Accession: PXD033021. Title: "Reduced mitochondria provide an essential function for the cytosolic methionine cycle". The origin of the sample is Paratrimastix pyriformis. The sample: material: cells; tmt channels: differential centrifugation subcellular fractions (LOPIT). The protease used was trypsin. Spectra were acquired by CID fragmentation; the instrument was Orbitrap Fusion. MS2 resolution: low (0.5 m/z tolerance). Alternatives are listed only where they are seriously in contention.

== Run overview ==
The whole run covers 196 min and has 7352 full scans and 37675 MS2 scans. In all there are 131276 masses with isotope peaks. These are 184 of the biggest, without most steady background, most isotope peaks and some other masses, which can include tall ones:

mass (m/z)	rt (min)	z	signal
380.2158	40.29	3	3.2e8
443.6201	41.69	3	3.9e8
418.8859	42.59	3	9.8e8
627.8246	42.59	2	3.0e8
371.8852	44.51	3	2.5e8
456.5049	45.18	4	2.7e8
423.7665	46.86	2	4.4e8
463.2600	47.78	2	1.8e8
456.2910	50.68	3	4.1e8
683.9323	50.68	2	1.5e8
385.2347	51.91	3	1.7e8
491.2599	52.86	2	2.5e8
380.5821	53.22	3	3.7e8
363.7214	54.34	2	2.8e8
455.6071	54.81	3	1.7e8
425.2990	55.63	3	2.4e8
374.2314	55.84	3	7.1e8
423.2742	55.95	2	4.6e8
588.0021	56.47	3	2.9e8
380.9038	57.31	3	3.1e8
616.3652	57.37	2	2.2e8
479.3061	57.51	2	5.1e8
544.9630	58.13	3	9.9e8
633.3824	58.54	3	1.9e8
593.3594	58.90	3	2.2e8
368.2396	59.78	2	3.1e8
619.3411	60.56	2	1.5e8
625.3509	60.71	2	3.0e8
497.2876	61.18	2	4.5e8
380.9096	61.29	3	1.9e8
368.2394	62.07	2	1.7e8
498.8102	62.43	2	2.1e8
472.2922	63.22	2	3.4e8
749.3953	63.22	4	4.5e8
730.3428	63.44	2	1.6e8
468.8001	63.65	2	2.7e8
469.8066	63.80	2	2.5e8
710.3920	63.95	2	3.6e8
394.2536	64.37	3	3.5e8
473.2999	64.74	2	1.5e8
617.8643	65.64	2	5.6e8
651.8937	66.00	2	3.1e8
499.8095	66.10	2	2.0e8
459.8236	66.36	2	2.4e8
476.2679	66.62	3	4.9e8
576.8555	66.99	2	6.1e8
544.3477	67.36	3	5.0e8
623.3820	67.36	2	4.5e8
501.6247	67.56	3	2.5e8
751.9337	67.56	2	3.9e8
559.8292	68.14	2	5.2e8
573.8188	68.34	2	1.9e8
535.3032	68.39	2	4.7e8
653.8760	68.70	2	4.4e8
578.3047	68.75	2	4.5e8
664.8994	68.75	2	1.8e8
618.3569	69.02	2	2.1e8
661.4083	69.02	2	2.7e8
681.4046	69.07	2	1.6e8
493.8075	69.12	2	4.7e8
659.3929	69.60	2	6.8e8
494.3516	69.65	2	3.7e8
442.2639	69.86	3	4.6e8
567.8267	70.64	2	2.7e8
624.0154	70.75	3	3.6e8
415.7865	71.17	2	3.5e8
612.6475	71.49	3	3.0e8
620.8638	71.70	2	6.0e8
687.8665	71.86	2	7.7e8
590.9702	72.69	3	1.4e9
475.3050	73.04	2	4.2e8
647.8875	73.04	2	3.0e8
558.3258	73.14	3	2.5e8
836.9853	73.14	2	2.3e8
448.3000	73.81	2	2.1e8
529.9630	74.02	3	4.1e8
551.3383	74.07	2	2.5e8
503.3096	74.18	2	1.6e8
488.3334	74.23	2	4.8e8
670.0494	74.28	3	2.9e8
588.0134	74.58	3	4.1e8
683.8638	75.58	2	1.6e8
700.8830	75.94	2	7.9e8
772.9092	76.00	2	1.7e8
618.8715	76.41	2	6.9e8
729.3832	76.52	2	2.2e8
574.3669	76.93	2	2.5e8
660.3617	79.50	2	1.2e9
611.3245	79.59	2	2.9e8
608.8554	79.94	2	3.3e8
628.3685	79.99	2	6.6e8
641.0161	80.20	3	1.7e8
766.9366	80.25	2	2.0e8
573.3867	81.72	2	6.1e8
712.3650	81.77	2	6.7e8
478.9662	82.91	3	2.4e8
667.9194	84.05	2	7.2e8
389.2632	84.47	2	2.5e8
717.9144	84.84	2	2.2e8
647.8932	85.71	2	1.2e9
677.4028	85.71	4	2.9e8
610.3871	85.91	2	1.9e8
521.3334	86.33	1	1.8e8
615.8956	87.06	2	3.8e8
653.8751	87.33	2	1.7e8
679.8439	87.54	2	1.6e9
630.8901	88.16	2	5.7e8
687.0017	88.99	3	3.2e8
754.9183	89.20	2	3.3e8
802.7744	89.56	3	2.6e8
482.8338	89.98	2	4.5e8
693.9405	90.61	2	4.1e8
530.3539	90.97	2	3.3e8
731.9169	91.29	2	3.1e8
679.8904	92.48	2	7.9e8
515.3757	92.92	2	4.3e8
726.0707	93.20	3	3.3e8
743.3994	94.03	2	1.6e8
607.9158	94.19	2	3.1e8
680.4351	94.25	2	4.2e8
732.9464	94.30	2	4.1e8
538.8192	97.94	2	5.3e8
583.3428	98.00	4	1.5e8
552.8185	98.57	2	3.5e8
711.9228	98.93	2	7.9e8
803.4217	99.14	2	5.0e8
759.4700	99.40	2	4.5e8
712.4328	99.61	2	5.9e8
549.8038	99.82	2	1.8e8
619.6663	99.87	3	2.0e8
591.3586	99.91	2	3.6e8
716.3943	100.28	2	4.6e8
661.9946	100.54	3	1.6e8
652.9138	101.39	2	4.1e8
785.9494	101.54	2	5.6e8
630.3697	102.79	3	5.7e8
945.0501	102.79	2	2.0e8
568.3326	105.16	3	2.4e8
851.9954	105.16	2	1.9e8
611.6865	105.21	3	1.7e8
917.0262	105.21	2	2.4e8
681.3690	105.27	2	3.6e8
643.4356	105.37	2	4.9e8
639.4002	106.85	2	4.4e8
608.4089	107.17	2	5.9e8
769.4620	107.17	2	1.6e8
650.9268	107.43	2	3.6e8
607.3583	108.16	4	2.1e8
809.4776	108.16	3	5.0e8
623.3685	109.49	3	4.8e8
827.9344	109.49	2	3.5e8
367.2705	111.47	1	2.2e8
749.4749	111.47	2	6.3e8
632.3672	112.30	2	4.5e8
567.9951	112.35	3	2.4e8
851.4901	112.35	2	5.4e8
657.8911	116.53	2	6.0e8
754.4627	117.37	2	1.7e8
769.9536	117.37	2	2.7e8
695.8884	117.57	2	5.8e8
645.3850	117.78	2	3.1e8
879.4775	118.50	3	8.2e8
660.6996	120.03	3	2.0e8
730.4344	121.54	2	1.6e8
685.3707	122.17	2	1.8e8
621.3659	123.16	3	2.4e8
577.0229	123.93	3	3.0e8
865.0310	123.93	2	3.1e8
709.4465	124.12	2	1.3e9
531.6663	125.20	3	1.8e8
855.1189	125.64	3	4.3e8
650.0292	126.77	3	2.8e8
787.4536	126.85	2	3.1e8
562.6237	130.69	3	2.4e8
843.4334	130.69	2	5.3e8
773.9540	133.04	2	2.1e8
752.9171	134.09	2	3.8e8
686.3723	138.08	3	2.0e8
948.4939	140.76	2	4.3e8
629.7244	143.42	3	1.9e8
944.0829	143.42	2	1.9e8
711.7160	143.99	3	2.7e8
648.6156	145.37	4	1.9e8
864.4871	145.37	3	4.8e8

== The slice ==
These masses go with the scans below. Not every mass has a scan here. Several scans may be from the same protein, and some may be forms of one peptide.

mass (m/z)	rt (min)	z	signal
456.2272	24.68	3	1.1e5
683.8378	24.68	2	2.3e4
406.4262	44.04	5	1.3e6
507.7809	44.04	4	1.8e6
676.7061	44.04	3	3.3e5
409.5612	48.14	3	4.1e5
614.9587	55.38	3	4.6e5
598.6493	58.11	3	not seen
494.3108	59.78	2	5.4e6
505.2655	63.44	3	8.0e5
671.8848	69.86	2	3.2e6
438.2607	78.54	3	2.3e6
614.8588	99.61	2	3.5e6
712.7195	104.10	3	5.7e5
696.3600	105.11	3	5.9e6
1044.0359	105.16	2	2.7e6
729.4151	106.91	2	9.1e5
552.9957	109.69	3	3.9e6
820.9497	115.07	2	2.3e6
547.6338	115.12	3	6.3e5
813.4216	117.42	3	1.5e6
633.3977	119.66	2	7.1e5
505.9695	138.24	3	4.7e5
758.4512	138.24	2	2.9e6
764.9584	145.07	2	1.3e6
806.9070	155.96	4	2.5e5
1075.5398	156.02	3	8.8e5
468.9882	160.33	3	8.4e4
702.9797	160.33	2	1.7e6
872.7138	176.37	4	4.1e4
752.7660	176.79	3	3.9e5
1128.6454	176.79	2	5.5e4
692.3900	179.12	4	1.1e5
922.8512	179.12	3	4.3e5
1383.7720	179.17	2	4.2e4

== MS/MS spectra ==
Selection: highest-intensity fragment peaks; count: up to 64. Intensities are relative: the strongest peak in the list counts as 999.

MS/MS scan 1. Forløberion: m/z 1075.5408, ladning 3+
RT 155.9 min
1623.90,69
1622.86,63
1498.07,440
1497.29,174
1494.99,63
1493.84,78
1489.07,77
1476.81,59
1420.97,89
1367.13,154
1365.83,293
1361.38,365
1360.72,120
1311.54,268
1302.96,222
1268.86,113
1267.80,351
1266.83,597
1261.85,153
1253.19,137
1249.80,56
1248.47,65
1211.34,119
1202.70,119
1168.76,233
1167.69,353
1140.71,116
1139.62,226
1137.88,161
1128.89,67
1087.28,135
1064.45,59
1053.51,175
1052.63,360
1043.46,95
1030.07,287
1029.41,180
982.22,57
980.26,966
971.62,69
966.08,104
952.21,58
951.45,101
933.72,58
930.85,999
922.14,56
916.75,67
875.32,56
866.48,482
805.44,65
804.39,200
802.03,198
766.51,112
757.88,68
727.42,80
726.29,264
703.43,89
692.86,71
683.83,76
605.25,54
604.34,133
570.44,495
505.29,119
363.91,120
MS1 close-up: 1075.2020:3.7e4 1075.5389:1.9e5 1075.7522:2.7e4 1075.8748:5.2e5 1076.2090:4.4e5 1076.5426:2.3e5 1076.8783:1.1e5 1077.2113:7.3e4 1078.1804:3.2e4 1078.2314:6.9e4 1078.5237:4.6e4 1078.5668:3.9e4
Assignments: 363.91 = b4^2, 505.29 = y5, 570.44 = b8^2, 604.34 = y6, 605.25 = y6 M+1, 692.86 = b11^2, 703.43 = y7, 726.29 = b4, 727.42 = b4 M+1, 766.51 = b12^2, 802.03 = b13^2, 804.39 = y8, 805.44 = y8 M+1, 866.48 = b14^2, 930.85 = b15^2, 933.72 = y9-H2O, 951.45 = y9, 980.26 = b16^2, 1029.41 = b17^2, 1043.46 = y20^2, 1052.63 = y10, 1053.51 = y10 M+1, 1087.28 = b18^2, 1128.89 = b19-H2O^2, 1137.88 = b19^2, 1139.62 = b8, 1140.71 = b8 M+1, 1167.69 = y11, 1168.76 = y11 M+1, 1211.34 = b20^2, 1249.80 = y12-NH3, 1261.85 = b21^2, 1266.83 = y12, 1267.80 = y12 M+1, 1311.54 = b22^2, 1360.72 = b23^2, 1365.83 = y13, 1476.81 = y14-NH3, 1493.84 = y14, 1494.99 = y14 M+1, 1497.29 = b26^2, 1622.86 = y15, 1623.90 = y15 M+1
Best match: [TMT6plex]-RPQDQGLDASSFAEQVVDTFTVVSADGR (confidence 99%)
Protein: Hect e3 ubiquitin (PAPYR_5611, A0ABQ8UHC6)

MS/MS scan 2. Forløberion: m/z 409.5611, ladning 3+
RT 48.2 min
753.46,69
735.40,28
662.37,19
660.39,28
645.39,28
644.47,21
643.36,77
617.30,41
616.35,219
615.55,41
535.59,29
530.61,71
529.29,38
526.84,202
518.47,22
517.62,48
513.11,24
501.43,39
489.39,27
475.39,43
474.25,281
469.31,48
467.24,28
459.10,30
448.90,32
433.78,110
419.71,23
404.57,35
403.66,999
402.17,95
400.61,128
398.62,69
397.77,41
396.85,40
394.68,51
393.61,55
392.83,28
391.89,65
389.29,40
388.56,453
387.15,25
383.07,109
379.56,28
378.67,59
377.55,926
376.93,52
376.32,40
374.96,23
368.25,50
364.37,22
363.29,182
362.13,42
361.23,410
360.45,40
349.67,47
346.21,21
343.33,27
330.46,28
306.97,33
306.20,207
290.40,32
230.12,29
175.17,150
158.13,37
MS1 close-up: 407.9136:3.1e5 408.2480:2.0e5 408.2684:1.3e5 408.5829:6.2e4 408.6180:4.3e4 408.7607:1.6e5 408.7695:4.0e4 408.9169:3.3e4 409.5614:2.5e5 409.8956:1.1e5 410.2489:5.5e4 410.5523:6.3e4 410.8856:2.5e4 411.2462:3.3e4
Assignments: 158.13 = y1-NH3, 175.17 = y1, 306.20 = y5^2, 361.23 = y3, 362.13 = y3 M+1, 377.55 = b5^2, 403.66 = precursor-H2O^3, 433.78 = b6^2, 469.31 = b7^2, 474.25 = y4, 475.39 = y4 M+1, 501.43 = b3, 526.84 = b8^2, 616.35 = b4, 617.30 = b4 M+1, 753.46 = b5
Best match: [TMT6plex]-TLGDHIADR (confidence 99%)
Protein: Hect e3 ubiquitin (PAPYR_5611, A0ABQ8UHC6)

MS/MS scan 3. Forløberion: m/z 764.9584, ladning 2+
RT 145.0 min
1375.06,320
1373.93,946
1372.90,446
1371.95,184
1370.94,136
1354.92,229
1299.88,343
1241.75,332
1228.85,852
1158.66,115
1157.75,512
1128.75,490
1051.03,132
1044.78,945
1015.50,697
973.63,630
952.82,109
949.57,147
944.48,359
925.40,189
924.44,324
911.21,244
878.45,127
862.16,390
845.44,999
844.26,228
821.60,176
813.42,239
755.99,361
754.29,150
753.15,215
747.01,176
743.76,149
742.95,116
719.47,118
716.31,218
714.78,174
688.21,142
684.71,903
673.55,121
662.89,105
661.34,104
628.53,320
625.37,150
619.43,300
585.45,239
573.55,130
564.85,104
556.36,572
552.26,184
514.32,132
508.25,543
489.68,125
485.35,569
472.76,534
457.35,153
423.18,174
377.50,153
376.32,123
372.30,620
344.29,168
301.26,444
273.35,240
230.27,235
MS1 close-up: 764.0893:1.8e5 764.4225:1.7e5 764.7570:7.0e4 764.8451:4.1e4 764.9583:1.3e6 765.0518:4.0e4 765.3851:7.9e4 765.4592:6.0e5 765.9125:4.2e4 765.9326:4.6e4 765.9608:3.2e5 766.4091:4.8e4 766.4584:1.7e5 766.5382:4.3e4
Assignments: 273.35 = a1, 301.26 = b1, 344.29 = a2, 372.30 = b2, 457.35 = a3, 485.35 = b3, 514.32 = y4, 556.36 = b4, 585.45 = y5, 684.71 = y6, 716.31 = b5, 755.99 = precursor-H2O^2, 813.42 = y7, 845.44 = b6, 944.48 = b7, 973.63 = y8, 1015.50 = b8, 1044.78 = y9, 1128.75 = b9, 1157.75 = y10, 1158.66 = y10 M+1, 1228.85 = y11, 1241.75 = b10, 1354.92 = b11
Best match: [TMT6plex]-AALAC[Carbamidomethyl]EVALLLR (confidence 99%)
Protein: Hect e3 ubiquitin (PAPYR_5611, A0ABQ8UHC6)

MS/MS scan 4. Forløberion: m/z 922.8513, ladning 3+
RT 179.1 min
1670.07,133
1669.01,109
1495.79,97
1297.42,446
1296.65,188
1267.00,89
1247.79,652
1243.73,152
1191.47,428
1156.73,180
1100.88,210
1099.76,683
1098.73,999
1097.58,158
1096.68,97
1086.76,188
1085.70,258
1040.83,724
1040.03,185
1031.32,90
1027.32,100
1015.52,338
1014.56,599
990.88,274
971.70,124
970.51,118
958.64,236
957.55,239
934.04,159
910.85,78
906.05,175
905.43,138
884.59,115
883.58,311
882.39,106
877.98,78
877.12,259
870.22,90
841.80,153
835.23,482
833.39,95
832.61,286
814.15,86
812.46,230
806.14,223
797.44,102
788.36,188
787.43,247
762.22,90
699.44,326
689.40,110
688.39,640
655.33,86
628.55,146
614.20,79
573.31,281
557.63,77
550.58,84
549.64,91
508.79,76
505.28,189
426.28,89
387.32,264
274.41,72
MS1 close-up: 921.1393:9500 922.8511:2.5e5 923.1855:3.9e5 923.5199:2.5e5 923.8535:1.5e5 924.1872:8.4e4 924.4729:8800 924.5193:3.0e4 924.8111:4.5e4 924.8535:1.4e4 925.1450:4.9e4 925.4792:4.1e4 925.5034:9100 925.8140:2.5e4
Assignments: 387.32 = y3, 426.28 = b2-H2O, 573.31 = y4, 628.55 = b4, 688.39 = y5, 689.40 = y5 M+1, 699.44 = b5, 787.43 = y6, 806.14 = b15^2, 812.46 = b6, 832.61 = b16-H2O^2, 835.23 = y16^2, 841.80 = b16^2, 877.12 = b17^2, 883.58 = b7, 884.59 = b7 M+1, 905.43 = b18^2, 957.55 = y8, 970.51 = b8, 990.88 = b20^2, 1014.56 = y9, 1015.52 = y9 M+1, 1031.32 = b21-H2O^2, 1040.03 = b21^2, 1085.70 = y10, 1086.76 = y10 M+1, 1096.68 = y23-H2O^2, 1097.58 = b22^2, 1098.73 = b10, 1099.76 = b10 M+1, 1156.73 = y11, 1243.73 = y12, 1296.65 = b25^2, 1669.01 = y16, 1670.07 = y16 M+1
Best match: [TMT6plex]-TLLAALASGAPAEQSAAGGLVDWLVR (confidence 99%)
Protein: Hect e3 ubiquitin (PAPYR_5611, A0ABQ8UHC6)

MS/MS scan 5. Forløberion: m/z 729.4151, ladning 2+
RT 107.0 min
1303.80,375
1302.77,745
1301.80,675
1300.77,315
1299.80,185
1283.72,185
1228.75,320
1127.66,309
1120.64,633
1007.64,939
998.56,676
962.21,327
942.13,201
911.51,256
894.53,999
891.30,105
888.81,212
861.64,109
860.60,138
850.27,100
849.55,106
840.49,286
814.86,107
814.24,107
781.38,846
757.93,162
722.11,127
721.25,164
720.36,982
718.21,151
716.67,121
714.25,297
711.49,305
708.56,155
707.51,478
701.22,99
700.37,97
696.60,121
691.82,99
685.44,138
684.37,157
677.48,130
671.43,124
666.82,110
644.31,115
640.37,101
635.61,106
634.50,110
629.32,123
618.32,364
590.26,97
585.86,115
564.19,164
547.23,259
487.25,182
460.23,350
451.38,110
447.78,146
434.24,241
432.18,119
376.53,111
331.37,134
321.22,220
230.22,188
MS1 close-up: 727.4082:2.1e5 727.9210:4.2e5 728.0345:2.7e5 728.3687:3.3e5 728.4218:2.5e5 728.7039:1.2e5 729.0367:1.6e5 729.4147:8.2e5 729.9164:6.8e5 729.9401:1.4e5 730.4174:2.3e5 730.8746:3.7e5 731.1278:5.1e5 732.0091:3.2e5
Assignments: 432.18 = a2, 434.24 = y3-NH3, 451.38 = y3, 460.23 = b2, 547.23 = b3, 564.19 = y4 or y9^2, 590.26 = a4, 618.32 = b4, 677.48 = y5, 720.36 = precursor-H2O^2, 781.38 = b5, 840.49 = y6, 894.53 = b6, 911.51 = y7, 998.56 = y8, 1007.64 = b7, 1120.64 = b8, 1127.66 = y9, 1283.72 = b9
Best match: [TMT6plex]-TESAYILLYR (confidence 99%)
Protein: Ubiquitin carboxyl-terminal hydrolase 7 (PAPYR_10420, A0ABQ8UAX6)

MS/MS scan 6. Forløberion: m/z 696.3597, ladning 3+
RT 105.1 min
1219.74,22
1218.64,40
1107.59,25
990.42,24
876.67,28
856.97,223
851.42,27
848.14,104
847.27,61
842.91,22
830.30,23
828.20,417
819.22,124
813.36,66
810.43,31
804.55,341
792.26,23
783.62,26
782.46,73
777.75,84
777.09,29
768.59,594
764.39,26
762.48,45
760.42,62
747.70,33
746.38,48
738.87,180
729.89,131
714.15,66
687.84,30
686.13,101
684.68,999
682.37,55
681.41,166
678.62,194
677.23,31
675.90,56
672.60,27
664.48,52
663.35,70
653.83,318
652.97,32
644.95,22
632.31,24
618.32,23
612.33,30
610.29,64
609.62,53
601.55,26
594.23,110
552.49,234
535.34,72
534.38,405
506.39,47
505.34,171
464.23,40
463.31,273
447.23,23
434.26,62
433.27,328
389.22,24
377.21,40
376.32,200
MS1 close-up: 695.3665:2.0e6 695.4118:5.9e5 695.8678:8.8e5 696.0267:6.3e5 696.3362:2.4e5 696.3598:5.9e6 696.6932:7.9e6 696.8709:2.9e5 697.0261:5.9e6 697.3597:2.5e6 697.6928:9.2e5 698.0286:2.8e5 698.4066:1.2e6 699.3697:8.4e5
Assignments: 376.32 = y1, 433.27 = y2, 434.26 = y2 M+1, 505.34 = b2, 506.39 = b2 M+1, 534.38 = y3, 535.34 = y3 M+1, 552.49 = b8^2, 681.41 = y4, 682.37 = y4 M+1, 762.48 = b4, 768.59 = b12-H2O^2, 777.75 = b12^2, 782.46 = y5, 783.62 = y5 M+1, 828.20 = b13^2, 990.42 = b7, 1218.64 = b9, 1219.74 = b9 M+1
Best match: [TMT6plex]-FQPC[Carbamidomethyl]GGNLDSTFTGK[TMT6plex] (confidence 99%)
Protein: Autophagy-related protein 27 (PAPYR_4120, A0ABQ8UKJ7)

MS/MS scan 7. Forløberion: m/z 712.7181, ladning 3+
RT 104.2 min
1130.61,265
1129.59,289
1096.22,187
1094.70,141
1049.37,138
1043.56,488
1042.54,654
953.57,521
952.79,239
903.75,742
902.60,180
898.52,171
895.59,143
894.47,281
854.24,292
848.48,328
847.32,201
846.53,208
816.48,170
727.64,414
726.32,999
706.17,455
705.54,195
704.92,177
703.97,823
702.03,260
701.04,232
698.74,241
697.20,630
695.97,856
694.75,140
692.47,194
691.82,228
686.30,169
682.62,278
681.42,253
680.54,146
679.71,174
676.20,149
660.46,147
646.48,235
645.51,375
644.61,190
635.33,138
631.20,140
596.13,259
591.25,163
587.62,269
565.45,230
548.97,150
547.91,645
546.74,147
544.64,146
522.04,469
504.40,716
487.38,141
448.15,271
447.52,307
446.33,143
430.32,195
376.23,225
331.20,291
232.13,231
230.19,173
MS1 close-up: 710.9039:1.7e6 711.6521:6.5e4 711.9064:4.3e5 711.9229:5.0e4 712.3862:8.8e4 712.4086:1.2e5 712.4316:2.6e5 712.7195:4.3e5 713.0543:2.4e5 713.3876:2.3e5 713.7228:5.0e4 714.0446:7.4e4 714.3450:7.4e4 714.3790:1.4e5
Assignments: 232.13 = y2, 331.20 = y3, 430.32 = y4, 487.38 = b3, 504.40 = b9^2, 522.04 = y10^2, 547.91 = b10^2, 565.45 = y11^2, 706.17 = y14^2, 726.32 = b6, 854.24 = b16^2, 894.47 = b8, 895.59 = b8 M+1, 903.75 = b17^2, 1042.54 = y10, 1043.56 = y10 M+1, 1094.70 = b10, 1129.59 = y11
Best match: [TMT6plex]-AADPAAPALSPNGC[Carbamidomethyl]ALVVGR (confidence 90%)
Protein: Hect e3 ubiquitin (PAPYR_5611, A0ABQ8UHC6)

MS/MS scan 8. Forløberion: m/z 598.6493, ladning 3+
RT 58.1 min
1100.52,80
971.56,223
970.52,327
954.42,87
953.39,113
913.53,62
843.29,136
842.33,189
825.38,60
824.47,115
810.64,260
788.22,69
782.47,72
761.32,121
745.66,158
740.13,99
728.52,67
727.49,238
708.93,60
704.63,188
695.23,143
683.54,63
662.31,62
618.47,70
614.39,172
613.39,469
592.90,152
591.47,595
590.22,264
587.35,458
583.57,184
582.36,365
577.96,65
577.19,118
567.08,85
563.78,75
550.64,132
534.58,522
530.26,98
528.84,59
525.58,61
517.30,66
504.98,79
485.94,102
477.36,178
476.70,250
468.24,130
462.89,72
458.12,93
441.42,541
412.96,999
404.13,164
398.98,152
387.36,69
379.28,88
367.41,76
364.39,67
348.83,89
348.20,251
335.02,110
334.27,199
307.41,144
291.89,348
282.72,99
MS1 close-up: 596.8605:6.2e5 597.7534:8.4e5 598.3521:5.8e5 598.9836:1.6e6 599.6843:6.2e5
Assignments: 291.89 = b3^2, 307.41 = y5^2, 348.20 = b4^2, 364.39 = y6^2, 387.36 = y3, 412.96 = b5^2, 441.42 = b6^2, 476.70 = b7^2 or y9-H2O^2, 485.94 = y9^2, 534.58 = b8^2, 550.64 = y10^2, 582.36 = b3, 591.47 = b9^2, 592.90 = precursor-H2O^3, 613.39 = y5, 614.39 = y5 M+1, 704.63 = b11^2, 727.49 = y6, 728.52 = y6 M+1, 810.64 = b13^2, 824.47 = b5, 825.38 = b5 M+1, 842.33 = y7, 913.53 = y8, 970.52 = y9, 971.56 = y9 M+1
Best match: [TMT6plex]-HTNIEGADNPELVR (confidence 99%)
Protein: Hect e3 ubiquitin (PAPYR_5611, A0ABQ8UHC6)

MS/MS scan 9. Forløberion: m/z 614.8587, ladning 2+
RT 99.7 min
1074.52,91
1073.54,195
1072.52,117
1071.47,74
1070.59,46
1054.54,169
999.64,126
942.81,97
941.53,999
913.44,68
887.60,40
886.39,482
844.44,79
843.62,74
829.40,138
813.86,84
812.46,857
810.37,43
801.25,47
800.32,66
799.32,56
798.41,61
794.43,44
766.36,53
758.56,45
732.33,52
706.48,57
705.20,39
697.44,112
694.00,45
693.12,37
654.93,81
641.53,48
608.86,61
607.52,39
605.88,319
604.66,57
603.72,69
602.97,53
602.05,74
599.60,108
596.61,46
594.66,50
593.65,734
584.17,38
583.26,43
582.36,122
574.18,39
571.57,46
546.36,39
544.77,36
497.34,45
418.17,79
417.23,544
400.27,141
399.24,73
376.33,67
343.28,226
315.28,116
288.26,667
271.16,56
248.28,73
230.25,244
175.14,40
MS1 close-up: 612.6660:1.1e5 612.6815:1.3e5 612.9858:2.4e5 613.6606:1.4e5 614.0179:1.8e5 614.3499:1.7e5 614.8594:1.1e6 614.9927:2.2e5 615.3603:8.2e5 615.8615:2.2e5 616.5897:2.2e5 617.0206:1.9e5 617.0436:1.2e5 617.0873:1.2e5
Assignments: 175.14 = y1, 271.16 = y2-NH3, 288.26 = y2, 315.28 = a1, 343.28 = b1, 399.24 = y3-H2O, 400.27 = b2, 417.23 = y3, 418.17 = y3 M+1, 497.34 = b3, 605.88 = precursor-H2O^2, 697.44 = b5, 732.33 = y6, 794.43 = b6-H2O, 812.46 = b6, 829.40 = y7, 886.39 = y8, 941.53 = b7, 1054.54 = b8
Best match: [TMT6plex]-LGPLSDELR (confidence 99%)
Protein: Hect e3 ubiquitin (PAPYR_5611, A0ABQ8UHC6)

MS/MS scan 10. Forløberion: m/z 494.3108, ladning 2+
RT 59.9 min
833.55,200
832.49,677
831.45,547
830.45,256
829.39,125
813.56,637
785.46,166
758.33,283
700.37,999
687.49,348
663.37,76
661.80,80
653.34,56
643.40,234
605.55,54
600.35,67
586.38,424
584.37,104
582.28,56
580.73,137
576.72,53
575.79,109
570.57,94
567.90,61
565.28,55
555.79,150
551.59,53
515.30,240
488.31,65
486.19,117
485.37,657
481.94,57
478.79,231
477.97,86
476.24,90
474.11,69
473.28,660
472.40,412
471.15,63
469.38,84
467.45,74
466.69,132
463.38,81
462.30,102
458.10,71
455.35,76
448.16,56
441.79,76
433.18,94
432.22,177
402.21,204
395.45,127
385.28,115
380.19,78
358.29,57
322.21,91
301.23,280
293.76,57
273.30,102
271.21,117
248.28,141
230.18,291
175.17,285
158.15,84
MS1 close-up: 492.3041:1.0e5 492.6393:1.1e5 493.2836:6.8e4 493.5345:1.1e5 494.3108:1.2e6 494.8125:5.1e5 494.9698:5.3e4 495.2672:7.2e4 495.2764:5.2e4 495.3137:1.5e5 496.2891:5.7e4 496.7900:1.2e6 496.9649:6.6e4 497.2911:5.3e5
Assignments: 175.17 = y1, 271.21 = y2-NH3, 273.30 = a1, 293.76 = y6^2, 301.23 = b1, 385.28 = b2-NH3 or y4-NH3, 402.21 = b2 or y4, 455.35 = y5-H2O, 473.28 = y5, 474.11 = y5 M+1, 485.37 = precursor-H2O^2, 515.30 = b3, 586.38 = y6, 643.40 = b5, 687.49 = y7, 700.37 = b6, 813.56 = b7
Best match: [TMT6plex]-ATLAGGIR (confidence 99%)
Protein: Amidohydrolase family protein (PAPYR_5732, A0ABQ8UP84)

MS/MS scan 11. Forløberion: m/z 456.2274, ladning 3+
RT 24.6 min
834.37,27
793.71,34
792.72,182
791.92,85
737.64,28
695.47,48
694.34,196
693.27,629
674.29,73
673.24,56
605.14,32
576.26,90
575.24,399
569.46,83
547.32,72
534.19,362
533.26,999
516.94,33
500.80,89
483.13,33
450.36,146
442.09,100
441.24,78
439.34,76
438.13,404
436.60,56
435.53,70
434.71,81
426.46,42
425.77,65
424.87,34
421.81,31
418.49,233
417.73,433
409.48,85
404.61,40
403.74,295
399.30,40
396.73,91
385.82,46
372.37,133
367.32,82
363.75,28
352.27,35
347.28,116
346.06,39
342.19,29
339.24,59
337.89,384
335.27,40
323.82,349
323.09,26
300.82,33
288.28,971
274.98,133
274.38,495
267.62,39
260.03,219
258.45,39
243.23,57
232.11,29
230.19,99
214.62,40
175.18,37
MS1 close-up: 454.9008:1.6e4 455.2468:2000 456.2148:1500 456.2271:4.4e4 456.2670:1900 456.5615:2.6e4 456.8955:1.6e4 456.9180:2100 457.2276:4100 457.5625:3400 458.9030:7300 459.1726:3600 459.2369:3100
Assignments: 175.18 = y1, 288.28 = b3^2, 335.27 = y2, 337.89 = b4^2, 339.24 = a1, 347.28 = y5^2, 367.32 = b1, 396.73 = y6^2, 417.73 = b5^2, 438.13 = b2, 450.36 = precursor-H2O^3, 500.80 = y8^2, 516.94 = b7^2, 533.26 = y4, 534.19 = y4 M+1, 547.32 = a3, 575.24 = b3, 576.26 = b3 M+1, 674.29 = b4, 693.27 = y5, 694.34 = y5 M+1, 834.37 = b5
Best match: [TMT6plex]-HAHVC[Carbamidomethyl]PTC[Carbamidomethyl]R (confidence 99%)
Protein: Hect e3 ubiquitin (PAPYR_5611, A0ABQ8UHC6)

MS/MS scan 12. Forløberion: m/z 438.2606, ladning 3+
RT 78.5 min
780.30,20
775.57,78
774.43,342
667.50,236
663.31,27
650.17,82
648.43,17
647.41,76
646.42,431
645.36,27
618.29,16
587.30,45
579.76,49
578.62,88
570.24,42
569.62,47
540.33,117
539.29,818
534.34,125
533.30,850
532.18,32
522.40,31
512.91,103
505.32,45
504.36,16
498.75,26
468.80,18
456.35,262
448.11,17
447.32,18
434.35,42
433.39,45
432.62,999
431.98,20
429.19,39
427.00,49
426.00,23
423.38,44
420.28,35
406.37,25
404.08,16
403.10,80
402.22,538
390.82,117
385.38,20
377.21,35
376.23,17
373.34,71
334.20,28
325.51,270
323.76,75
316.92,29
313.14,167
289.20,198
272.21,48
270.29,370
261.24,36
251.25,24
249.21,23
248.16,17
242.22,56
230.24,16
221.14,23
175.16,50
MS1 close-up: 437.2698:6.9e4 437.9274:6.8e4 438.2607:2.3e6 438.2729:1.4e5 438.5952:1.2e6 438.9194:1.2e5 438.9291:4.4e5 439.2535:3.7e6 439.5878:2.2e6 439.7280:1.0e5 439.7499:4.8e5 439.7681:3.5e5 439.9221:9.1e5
Assignments: 175.16 = y1, 270.29 = y4^2, 289.20 = y2, 313.14 = y8^3, 323.76 = b4^2, 334.20 = y5^2, 377.21 = b1, 390.82 = y6^2, 402.22 = y3, 403.10 = y3 M+1, 432.62 = precursor-H2O^3, 456.35 = b6^2, 505.32 = a3, 512.91 = b7^2, 533.30 = b3, 534.34 = b3 M+1, 539.29 = y4, 540.33 = y4 M+1, 646.42 = b4, 647.41 = b4 M+1, 667.50 = y5, 774.43 = b5, 775.57 = b5 M+1
Best match: [TMT6plex]-FGVLQHLNR (confidence 99%)
Protein: Hect e3 ubiquitin (PAPYR_5611, A0ABQ8UHC6)

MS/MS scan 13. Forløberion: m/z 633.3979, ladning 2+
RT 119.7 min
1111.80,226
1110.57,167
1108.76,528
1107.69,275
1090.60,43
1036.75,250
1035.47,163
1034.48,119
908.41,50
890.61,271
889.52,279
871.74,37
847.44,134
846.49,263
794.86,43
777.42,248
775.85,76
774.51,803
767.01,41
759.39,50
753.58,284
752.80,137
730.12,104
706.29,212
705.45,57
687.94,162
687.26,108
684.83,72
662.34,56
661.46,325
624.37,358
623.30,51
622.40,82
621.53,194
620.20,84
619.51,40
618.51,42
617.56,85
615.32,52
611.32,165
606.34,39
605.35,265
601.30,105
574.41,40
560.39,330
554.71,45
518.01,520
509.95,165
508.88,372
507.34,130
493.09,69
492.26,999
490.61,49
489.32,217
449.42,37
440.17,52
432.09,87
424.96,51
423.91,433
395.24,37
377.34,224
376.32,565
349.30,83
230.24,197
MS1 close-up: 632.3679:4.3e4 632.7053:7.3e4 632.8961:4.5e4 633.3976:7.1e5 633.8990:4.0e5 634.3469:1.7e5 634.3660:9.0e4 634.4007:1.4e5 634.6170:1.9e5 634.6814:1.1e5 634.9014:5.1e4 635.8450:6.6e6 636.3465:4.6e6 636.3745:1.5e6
Assignments: 349.30 = a1, 376.32 = y1, 489.32 = y2, 492.26 = b2, 493.09 = b2 M+1, 560.39 = y3, 605.35 = b3, 606.34 = b3 M+1, 624.37 = precursor-H2O^2, 661.46 = y4, 662.34 = y4 M+1, 706.29 = b4, 759.39 = b5-H2O, 774.51 = y5, 777.42 = b5, 889.52 = y6
Best match: [TMT6plex]-FDLTALK[TMT6plex] (confidence 99%)
Protein: Autophagy-related protein 27 (PAPYR_4120, A0ABQ8UKJ7)

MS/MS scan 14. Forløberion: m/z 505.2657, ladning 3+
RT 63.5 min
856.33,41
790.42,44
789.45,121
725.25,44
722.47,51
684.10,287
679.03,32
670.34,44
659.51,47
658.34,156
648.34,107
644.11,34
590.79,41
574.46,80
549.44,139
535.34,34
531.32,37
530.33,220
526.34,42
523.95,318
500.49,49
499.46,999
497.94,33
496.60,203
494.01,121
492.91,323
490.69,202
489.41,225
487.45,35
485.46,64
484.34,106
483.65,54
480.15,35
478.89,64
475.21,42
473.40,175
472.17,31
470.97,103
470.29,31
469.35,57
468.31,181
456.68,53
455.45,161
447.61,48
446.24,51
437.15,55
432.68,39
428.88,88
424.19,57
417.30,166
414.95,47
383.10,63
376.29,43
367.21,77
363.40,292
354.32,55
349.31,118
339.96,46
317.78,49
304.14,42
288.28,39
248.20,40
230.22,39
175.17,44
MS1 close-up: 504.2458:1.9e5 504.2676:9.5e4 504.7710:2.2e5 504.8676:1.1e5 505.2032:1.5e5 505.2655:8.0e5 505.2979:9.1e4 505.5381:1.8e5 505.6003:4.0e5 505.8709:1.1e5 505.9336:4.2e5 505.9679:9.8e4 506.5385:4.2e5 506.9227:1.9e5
Assignments: 175.17 = y1, 304.14 = y2, 363.40 = b4^2, 367.21 = b1, 417.30 = y3, 428.88 = b5^2, 468.31 = b2, 469.35 = b2 M+1, 475.21 = y7^2, 492.91 = b6^2, 499.46 = precursor-H2O^3, 523.95 = y8^2, 530.33 = y4, 531.32 = y4 M+1, 549.44 = b7^2, 574.46 = y9^2, 658.34 = y5, 659.51 = y5 M+1, 670.34 = b9^2, 789.45 = y6, 790.42 = y6 M+1, 856.33 = b5
Best match: [TMT6plex]-HTPC[Carbamidomethyl]MQLIER (confidence 99%)
Protein: Ubiquitin carboxyl-terminal hydrolase 7 (PAPYR_10420, A0ABQ8UAX6)

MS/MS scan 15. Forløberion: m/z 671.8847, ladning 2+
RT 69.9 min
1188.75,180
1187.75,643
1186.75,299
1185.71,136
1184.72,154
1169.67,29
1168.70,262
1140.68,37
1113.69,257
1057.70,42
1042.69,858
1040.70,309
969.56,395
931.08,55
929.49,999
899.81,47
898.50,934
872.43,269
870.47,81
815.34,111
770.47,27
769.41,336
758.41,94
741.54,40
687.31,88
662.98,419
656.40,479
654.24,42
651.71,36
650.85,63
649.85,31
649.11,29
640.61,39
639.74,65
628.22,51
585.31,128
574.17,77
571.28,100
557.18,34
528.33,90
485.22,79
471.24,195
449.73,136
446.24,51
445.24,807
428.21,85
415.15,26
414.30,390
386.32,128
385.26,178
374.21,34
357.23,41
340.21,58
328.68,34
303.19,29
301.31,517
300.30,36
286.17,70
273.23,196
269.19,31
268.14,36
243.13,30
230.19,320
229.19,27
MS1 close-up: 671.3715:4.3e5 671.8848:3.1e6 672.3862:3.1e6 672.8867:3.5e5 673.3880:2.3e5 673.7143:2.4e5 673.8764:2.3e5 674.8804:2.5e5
Assignments: 273.23 = a1, 286.17 = y2-NH3, 301.31 = b1, 303.19 = y2, 357.23 = y3-NH3, 374.21 = y3, 414.30 = b2, 415.15 = b2 M+1, 428.21 = y4-NH3, 445.24 = y4, 446.24 = y4 M+1, 471.24 = b3, 528.33 = b4, 574.17 = y5, 585.31 = b5, 656.40 = b6, 662.98 = precursor-H2O^2, 687.31 = y6, 758.41 = y7, 769.41 = b7, 770.47 = b7 M+1, 815.34 = y8, 872.43 = y9, 898.50 = b8, 929.49 = y10, 969.56 = b9, 1040.70 = b10, 1042.69 = y11, 1140.68 = a11, 1168.70 = b11, 1169.67 = b11 M+1
Best match: [TMT6plex]-ALGGGALEAAQR (confidence 99%)
Protein: Hect e3 ubiquitin (PAPYR_5611, A0ABQ8UHC6)

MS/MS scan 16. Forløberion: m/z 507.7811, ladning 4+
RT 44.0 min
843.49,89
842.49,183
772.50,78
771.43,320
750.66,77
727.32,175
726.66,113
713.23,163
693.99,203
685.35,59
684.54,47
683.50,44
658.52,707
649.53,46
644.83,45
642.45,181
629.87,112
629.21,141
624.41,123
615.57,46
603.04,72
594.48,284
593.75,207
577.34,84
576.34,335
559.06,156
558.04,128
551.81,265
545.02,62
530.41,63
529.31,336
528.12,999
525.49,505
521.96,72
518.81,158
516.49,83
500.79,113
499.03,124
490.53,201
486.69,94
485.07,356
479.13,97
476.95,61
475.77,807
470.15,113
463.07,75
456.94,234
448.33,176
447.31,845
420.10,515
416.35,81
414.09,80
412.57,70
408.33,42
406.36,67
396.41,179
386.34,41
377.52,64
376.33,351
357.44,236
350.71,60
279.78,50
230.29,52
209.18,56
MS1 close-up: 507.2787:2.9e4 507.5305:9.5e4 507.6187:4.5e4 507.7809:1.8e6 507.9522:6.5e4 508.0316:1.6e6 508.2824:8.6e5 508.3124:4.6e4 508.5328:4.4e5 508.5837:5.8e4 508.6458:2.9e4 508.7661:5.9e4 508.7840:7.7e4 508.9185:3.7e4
Assignments: 357.44 = y4^2, 376.33 = y1, 377.52 = y1 M+1, 416.35 = b2, 420.10 = y9^3, 447.31 = y2, 448.33 = y2 M+1, 456.94 = y6^2 or y10-H2O^3, 485.07 = b11^3, 490.53 = b7^2, 500.79 = y11^3, 525.49 = y7^2, 528.12 = b12^3, 559.06 = b8^2, 576.34 = y3, 577.34 = y3 M+1, 593.75 = y8^2, 594.48 = b9^2, 624.41 = b4-H2O, 629.21 = y9^2, 642.45 = b4, 658.52 = b10^2, 693.99 = y10^2, 771.43 = b5, 772.50 = b5 M+1, 842.49 = b6 or y13^2
Best match: [TMT6plex]-DAILEAHHAQHEAK[TMT6plex] (confidence 99%)
Protein: P protein (PAPYR_8944, A0ABQ8U9I5)

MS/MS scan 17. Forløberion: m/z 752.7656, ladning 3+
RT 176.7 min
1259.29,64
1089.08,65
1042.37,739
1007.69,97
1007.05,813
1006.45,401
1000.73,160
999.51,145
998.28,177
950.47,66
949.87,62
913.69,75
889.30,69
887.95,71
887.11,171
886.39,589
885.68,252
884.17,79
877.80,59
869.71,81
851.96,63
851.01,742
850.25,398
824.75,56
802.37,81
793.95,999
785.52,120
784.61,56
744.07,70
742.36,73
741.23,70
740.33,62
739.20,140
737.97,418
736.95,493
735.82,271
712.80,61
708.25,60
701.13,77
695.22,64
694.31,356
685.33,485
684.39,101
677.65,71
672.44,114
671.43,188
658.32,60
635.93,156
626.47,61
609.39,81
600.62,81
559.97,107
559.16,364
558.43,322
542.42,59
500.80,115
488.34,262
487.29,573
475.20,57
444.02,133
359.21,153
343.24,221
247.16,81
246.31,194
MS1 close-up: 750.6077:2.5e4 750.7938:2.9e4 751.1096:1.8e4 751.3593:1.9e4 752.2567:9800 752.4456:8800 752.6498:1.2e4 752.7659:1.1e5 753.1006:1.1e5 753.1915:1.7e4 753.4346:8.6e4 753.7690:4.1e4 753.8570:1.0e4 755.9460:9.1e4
Assignments: 246.31 = y2, 343.24 = b1, 359.21 = y3, 487.29 = y4, 558.43 = y5, 626.47 = b4, 671.43 = y6, 736.95 = b11^2, 850.25 = b13^2, 885.68 = b14^2, 886.39 = b6, 913.69 = y8, 1006.45 = b16^2
Best match: [TMT6plex]-LPGELFLSEQELIAQLAR (confidence 99%)
Protein: Ubiquitin carboxyl-terminal hydrolase 7 (PAPYR_10420, A0ABQ8UAX6)

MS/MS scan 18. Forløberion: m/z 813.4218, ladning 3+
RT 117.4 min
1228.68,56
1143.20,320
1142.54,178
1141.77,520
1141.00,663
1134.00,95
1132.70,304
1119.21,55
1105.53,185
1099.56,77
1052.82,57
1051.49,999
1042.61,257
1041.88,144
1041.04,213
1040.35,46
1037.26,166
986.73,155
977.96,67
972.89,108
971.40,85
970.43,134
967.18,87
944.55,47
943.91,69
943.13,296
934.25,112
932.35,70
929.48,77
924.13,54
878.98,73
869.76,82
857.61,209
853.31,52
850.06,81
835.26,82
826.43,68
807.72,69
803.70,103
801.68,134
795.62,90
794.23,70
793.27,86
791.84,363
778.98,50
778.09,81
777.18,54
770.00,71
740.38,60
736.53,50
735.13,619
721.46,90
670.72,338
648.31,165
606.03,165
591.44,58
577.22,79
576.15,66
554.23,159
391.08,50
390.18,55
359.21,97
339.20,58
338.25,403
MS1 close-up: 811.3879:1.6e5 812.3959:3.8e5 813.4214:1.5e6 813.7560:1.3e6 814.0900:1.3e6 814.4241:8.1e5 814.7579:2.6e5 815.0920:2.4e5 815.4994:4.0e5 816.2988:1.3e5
Assignments: 338.25 = y2, 359.21 = b1, 554.23 = y4, 606.03 = b6^2 or y10-H2O^2, 670.72 = b7^2, 735.13 = b8^2, 740.38 = b4, 791.84 = b9^2, 793.27 = y11^2, 807.72 = precursor-H2O^3, 835.26 = b10^2, 850.06 = y12^2, 853.31 = b5, 857.61 = y7, 869.76 = b11-H2O^2, 934.25 = b12-H2O^2, 943.13 = b12^2, 967.18 = y14^2, 970.43 = y8, 971.40 = y8 M+1, 986.73 = b13^2, 1051.49 = b14^2, 1099.56 = y9, 1132.70 = b15^2, 1228.68 = y10
Best match: [TMT6plex]-EFSFLK[TMT6plex]EEISSESEYR (confidence 99%)
Protein: P protein (PAPYR_8944, A0ABQ8U9I5)

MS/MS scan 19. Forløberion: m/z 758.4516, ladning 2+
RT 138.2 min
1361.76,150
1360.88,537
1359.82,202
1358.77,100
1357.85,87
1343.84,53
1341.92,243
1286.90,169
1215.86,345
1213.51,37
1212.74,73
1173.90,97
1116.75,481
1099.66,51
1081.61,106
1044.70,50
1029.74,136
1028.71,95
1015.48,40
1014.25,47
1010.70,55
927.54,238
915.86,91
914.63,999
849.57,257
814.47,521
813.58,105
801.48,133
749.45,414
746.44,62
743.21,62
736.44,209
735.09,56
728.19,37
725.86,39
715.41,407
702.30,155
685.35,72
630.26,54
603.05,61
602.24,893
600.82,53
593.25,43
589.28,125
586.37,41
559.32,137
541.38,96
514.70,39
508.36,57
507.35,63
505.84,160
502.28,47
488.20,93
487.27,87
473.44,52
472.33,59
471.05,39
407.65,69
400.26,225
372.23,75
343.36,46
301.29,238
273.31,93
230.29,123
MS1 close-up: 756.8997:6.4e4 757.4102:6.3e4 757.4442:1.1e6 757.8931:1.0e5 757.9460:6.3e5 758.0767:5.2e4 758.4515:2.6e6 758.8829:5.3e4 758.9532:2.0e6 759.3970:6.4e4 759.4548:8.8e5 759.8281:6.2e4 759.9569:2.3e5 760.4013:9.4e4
Assignments: 273.31 = a1, 301.29 = b1, 372.23 = a2, 400.26 = b2, 487.27 = b3, 488.20 = y4, 589.28 = y5, 602.24 = b4, 603.05 = b4 M+1, 685.35 = y6-NH3, 702.30 = y6, 715.41 = b5, 749.45 = precursor-H2O^2, 801.48 = y7, 814.47 = b6, 914.63 = y8, 927.54 = b7, 1010.70 = b8-H2O, 1028.71 = b8, 1029.74 = y9, 1081.61 = b9-H2O, 1116.75 = y10, 1212.74 = b10, 1215.86 = y11, 1341.92 = b11
Best match: [TMT6plex]-AVSDLVLTALER (confidence 99%)
Protein: Hect e3 ubiquitin (PAPYR_5611, A0ABQ8UHC6)

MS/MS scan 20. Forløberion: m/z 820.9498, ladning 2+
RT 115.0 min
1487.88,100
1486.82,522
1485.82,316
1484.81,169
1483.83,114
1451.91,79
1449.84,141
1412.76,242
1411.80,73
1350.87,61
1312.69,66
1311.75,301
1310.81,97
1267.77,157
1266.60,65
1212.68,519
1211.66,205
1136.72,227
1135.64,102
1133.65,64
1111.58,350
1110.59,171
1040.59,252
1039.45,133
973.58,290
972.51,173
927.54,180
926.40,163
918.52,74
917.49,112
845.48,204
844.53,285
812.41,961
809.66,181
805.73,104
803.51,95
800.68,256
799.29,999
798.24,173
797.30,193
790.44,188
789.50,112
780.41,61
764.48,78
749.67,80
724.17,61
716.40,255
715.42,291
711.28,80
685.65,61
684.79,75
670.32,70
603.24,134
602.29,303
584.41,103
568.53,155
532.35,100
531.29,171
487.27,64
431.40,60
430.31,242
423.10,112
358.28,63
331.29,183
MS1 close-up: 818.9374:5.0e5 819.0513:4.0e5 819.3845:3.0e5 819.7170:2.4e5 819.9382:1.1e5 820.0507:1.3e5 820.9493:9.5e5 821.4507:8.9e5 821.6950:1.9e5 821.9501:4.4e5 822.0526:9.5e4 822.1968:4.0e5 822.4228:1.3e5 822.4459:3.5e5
Assignments: 331.29 = b1, 358.28 = y3-NH3, 430.31 = b2, 431.40 = b2 M+1, 531.29 = b3, 584.41 = b4-H2O, 602.29 = b4, 603.24 = b4 M+1, 715.42 = b5, 780.41 = y6-NH3, 797.30 = y6, 812.41 = precursor-H2O^2, 844.53 = b6, 926.40 = y7, 972.51 = b7, 1039.45 = y8, 1110.59 = y9, 1135.64 = b8, 1211.66 = y10, 1266.60 = b9, 1310.81 = y11, 1449.84 = b11-NH3
Best match: [TMT6plex]-TVTALEQYMTVR (confidence 99%)
Protein: Hect e3 ubiquitin (PAPYR_5611, A0ABQ8UHC6)

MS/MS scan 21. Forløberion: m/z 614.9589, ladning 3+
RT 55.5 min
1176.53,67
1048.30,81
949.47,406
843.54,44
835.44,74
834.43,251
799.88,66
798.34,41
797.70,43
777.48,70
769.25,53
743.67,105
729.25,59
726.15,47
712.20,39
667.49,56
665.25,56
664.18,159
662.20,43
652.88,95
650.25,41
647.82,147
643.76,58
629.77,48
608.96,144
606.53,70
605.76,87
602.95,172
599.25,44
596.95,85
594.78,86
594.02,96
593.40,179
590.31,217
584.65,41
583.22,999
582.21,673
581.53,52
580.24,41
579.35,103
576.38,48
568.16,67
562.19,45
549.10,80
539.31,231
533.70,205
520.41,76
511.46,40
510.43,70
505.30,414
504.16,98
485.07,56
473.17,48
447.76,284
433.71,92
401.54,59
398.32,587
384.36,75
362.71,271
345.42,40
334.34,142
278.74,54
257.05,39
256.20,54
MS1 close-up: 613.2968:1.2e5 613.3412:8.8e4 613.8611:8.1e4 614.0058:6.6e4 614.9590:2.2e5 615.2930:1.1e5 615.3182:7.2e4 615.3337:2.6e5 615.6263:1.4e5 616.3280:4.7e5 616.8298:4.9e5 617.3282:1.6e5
Assignments: 334.34 = b4^2, 345.42 = b1, 362.71 = b5^2, 398.32 = b6^2, 447.76 = b7^2, 505.30 = b8^2, 533.70 = b9^2, 539.31 = b3, 549.10 = y4, 590.31 = b10^2, 608.96 = precursor-H2O^3, 647.82 = b11^2, 650.25 = b4-NH3, 652.88 = y12^2, 664.18 = y5, 665.25 = y5 M+1, 667.49 = b4, 834.43 = y7, 835.44 = y7 M+1, 949.47 = y8, 1176.53 = y11
Best match: [TMT6plex]-N[Deamidated]GHQGAVDGIDENMR (confidence 90%)
Protein: Amidohydrolase family protein (PAPYR_5732, A0ABQ8UP84)

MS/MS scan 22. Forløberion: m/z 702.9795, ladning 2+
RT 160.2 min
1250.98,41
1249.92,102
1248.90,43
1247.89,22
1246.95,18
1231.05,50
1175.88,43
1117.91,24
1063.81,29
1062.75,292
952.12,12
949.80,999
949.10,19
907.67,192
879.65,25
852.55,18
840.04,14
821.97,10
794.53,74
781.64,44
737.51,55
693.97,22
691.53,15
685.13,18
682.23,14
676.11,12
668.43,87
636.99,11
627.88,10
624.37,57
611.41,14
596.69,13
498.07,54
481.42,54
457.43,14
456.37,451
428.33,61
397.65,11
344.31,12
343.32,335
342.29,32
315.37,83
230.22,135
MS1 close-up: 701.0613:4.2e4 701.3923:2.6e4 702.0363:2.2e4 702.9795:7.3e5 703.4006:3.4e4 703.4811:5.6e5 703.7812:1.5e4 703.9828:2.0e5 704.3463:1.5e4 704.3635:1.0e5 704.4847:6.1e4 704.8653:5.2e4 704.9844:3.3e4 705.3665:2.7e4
Assignments: 315.37 = a1, 343.32 = b1, 428.33 = a2, 456.37 = b2, 457.43 = b2 M+1, 481.42 = y4-NH3, 624.37 = b4, 668.43 = y6, 693.97 = precursor-H2O^2, 737.51 = b5, 781.64 = y7, 794.53 = b6, 879.65 = a7, 907.67 = b7, 949.80 = y9, 1062.75 = y10, 1063.81 = y10 M+1, 1117.91 = b9, 1231.05 = b10
Best match: [TMT6plex]-LLPALGLPLLR (confidence 99%)
Protein: Hect e3 ubiquitin (PAPYR_5611, A0ABQ8UHC6)

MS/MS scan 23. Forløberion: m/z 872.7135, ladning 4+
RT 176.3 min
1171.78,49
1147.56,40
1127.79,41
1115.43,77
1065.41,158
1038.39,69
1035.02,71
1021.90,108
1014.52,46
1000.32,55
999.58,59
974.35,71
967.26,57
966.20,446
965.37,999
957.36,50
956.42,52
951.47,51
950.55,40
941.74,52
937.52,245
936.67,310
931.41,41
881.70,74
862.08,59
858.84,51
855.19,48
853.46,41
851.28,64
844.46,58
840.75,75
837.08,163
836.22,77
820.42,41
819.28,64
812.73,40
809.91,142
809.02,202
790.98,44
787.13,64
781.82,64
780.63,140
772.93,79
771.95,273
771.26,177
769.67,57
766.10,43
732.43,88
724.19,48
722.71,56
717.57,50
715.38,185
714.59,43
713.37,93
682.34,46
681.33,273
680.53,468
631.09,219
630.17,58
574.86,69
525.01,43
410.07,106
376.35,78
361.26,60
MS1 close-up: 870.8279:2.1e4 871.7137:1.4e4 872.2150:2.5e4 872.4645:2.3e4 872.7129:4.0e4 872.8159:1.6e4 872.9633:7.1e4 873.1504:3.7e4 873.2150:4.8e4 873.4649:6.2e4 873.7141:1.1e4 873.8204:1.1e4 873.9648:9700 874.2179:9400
Assignments: 680.53 = b10^2, 809.02 = b13^2, 936.67 = y17^2, 965.37 = y18^2, 1021.90 = y19^2, 1065.41 = y20^2, 1147.56 = b8
Best match: [TMT6plex]-FVC[Carbamidomethyl]TVDPVLVSLGPALGAGPQNETNTFIWR (confidence 90%)
Protein: Hect e3 ubiquitin (PAPYR_5611, A0ABQ8UHC6)

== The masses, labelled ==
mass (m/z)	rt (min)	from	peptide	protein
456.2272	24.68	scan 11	[TMT6plex]-HAHVC[Carbamidomethyl]PTC[Carbamidomethyl]R	Hect e3 ubiquitin (A0ABQ8UHC6)
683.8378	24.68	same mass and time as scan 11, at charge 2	[TMT6plex]-HAHVC[Carbamidomethyl]PTC[Carbamidomethyl]R	Hect e3 ubiquitin (A0ABQ8UHC6)
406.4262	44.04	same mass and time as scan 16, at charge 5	[TMT6plex]-DAILEAHHAQHEAK[TMT6plex]	P protein (A0ABQ8U9I5)
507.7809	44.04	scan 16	[TMT6plex]-DAILEAHHAQHEAK[TMT6plex]	P protein (A0ABQ8U9I5)
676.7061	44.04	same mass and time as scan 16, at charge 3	[TMT6plex]-DAILEAHHAQHEAK[TMT6plex]	P protein (A0ABQ8U9I5)
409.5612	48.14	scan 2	[TMT6plex]-TLGDHIADR	Hect e3 ubiquitin (A0ABQ8UHC6)
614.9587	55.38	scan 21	[TMT6plex]-N[Deamidated]GHQGAVDGIDENMR	Amidohydrolase family protein (A0ABQ8UP84)
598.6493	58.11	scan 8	[TMT6plex]-HTNIEGADNPELVR	Hect e3 ubiquitin (A0ABQ8UHC6)
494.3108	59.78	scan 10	[TMT6plex]-ATLAGGIR	Amidohydrolase family protein (A0ABQ8UP84)
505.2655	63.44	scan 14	[TMT6plex]-HTPC[Carbamidomethyl]MQLIER	Ubiquitin carboxyl-terminal hydrolase 7 (A0ABQ8UAX6)
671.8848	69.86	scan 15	[TMT6plex]-ALGGGALEAAQR	Hect e3 ubiquitin (A0ABQ8UHC6)
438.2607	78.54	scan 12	[TMT6plex]-FGVLQHLNR	Hect e3 ubiquitin (A0ABQ8UHC6)
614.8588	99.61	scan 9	[TMT6plex]-LGPLSDELR	Hect e3 ubiquitin (A0ABQ8UHC6)
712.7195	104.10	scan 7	[TMT6plex]-AADPAAPALSPNGC[Carbamidomethyl]ALVVGR	Hect e3 ubiquitin (A0ABQ8UHC6)
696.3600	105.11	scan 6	[TMT6plex]-FQPC[Carbamidomethyl]GGNLDSTFTGK[TMT6plex]	Autophagy-related protein 27 (A0ABQ8UKJ7)
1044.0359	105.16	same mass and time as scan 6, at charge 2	[TMT6plex]-FQPC[Carbamidomethyl]GGNLDSTFTGK[TMT6plex]	Autophagy-related protein 27 (A0ABQ8UKJ7)
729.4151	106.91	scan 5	[TMT6plex]-TESAYILLYR	Ubiquitin carboxyl-terminal hydrolase 7 (A0ABQ8UAX6)
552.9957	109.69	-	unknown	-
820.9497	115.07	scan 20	[TMT6plex]-TVTALEQYMTVR	Hect e3 ubiquitin (A0ABQ8UHC6)
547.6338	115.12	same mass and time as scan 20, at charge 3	[TMT6plex]-TVTALEQYMTVR	Hect e3 ubiquitin (A0ABQ8UHC6)
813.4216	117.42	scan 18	[TMT6plex]-EFSFLK[TMT6plex]EEISSESEYR	P protein (A0ABQ8U9I5)
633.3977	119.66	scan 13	[TMT6plex]-FDLTALK[TMT6plex]	Autophagy-related protein 27 (A0ABQ8UKJ7)
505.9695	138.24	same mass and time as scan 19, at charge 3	[TMT6plex]-AVSDLVLTALER	Hect e3 ubiquitin (A0ABQ8UHC6)
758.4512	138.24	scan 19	[TMT6plex]-AVSDLVLTALER	Hect e3 ubiquitin (A0ABQ8UHC6)
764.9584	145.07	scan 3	[TMT6plex]-AALAC[Carbamidomethyl]EVALLLR	Hect e3 ubiquitin (A0ABQ8UHC6)
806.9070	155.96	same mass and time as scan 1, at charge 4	[TMT6plex]-RPQDQGLDASSFAEQVVDTFTVVSADGR	Hect e3 ubiquitin (A0ABQ8UHC6)
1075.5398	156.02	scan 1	[TMT6plex]-RPQDQGLDASSFAEQVVDTFTVVSADGR	Hect e3 ubiquitin (A0ABQ8UHC6)
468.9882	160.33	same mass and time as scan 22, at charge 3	[TMT6plex]-LLPALGLPLLR	Hect e3 ubiquitin (A0ABQ8UHC6)
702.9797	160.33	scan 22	[TMT6plex]-LLPALGLPLLR	Hect e3 ubiquitin (A0ABQ8UHC6)
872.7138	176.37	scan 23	[TMT6plex]-FVC[Carbamidomethyl]TVDPVLVSLGPALGAGPQNETNTFIWR	Hect e3 ubiquitin (A0ABQ8UHC6)
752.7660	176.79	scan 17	[TMT6plex]-LPGELFLSEQELIAQLAR	Ubiquitin carboxyl-terminal hydrolase 7 (A0ABQ8UAX6)
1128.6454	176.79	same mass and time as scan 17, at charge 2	[TMT6plex]-LPGELFLSEQELIAQLAR	Ubiquitin carboxyl-terminal hydrolase 7 (A0ABQ8UAX6)
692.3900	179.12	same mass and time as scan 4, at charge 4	[TMT6plex]-TLLAALASGAPAEQSAAGGLVDWLVR	Hect e3 ubiquitin (A0ABQ8UHC6)
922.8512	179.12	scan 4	[TMT6plex]-TLLAALASGAPAEQSAAGGLVDWLVR	Hect e3 ubiquitin (A0ABQ8UHC6)
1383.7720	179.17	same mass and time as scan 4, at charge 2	[TMT6plex]-TLLAALASGAPAEQSAAGGLVDWLVR	Hect e3 ubiquitin (A0ABQ8UHC6)

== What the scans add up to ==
- Scans 1, 2, 3, 4, 7, 8, 9, 11, 12, 15, 19, 20, 22 and 23: 14 peptides of Hect e3 ubiquitin (PAPYR_5611, A0ABQ8UHC6). These scans cover residues 150-175, 414-425, 986-1005, 1392-1403, 1623-1652, 1658-1669, 1692-1700, 1708-1716, 2295-2306, 2902-2910, 3056-3066, 3208-3216, 3450-3477 and 3556-3569 of its 3787 residues.
- Scans 5, 14 and 17: 3 peptides of Ubiquitin carboxyl-terminal hydrolase 7 (PAPYR_10420, A0ABQ8UAX6). These scans cover residues 342-351, 763-772 and 1083-1100 of its 1661 residues.
- Scans 6 and 13: 2 peptides of Autophagy-related protein 27 (PAPYR_4120, A0ABQ8UKJ7). These scans cover residues 29-35 and 57-71 of its 250 residues.
- Scans 10 and 21: 2 peptides of Amidohydrolase family protein (PAPYR_5732, A0ABQ8UP84). These scans cover residues 149-156 and 167-181 of its 457 residues.
- Scans 16 and 18: 2 peptides of P protein (PAPYR_8944, A0ABQ8U9I5). These scans cover residues 14-29 and 435-448 of its 679 residues.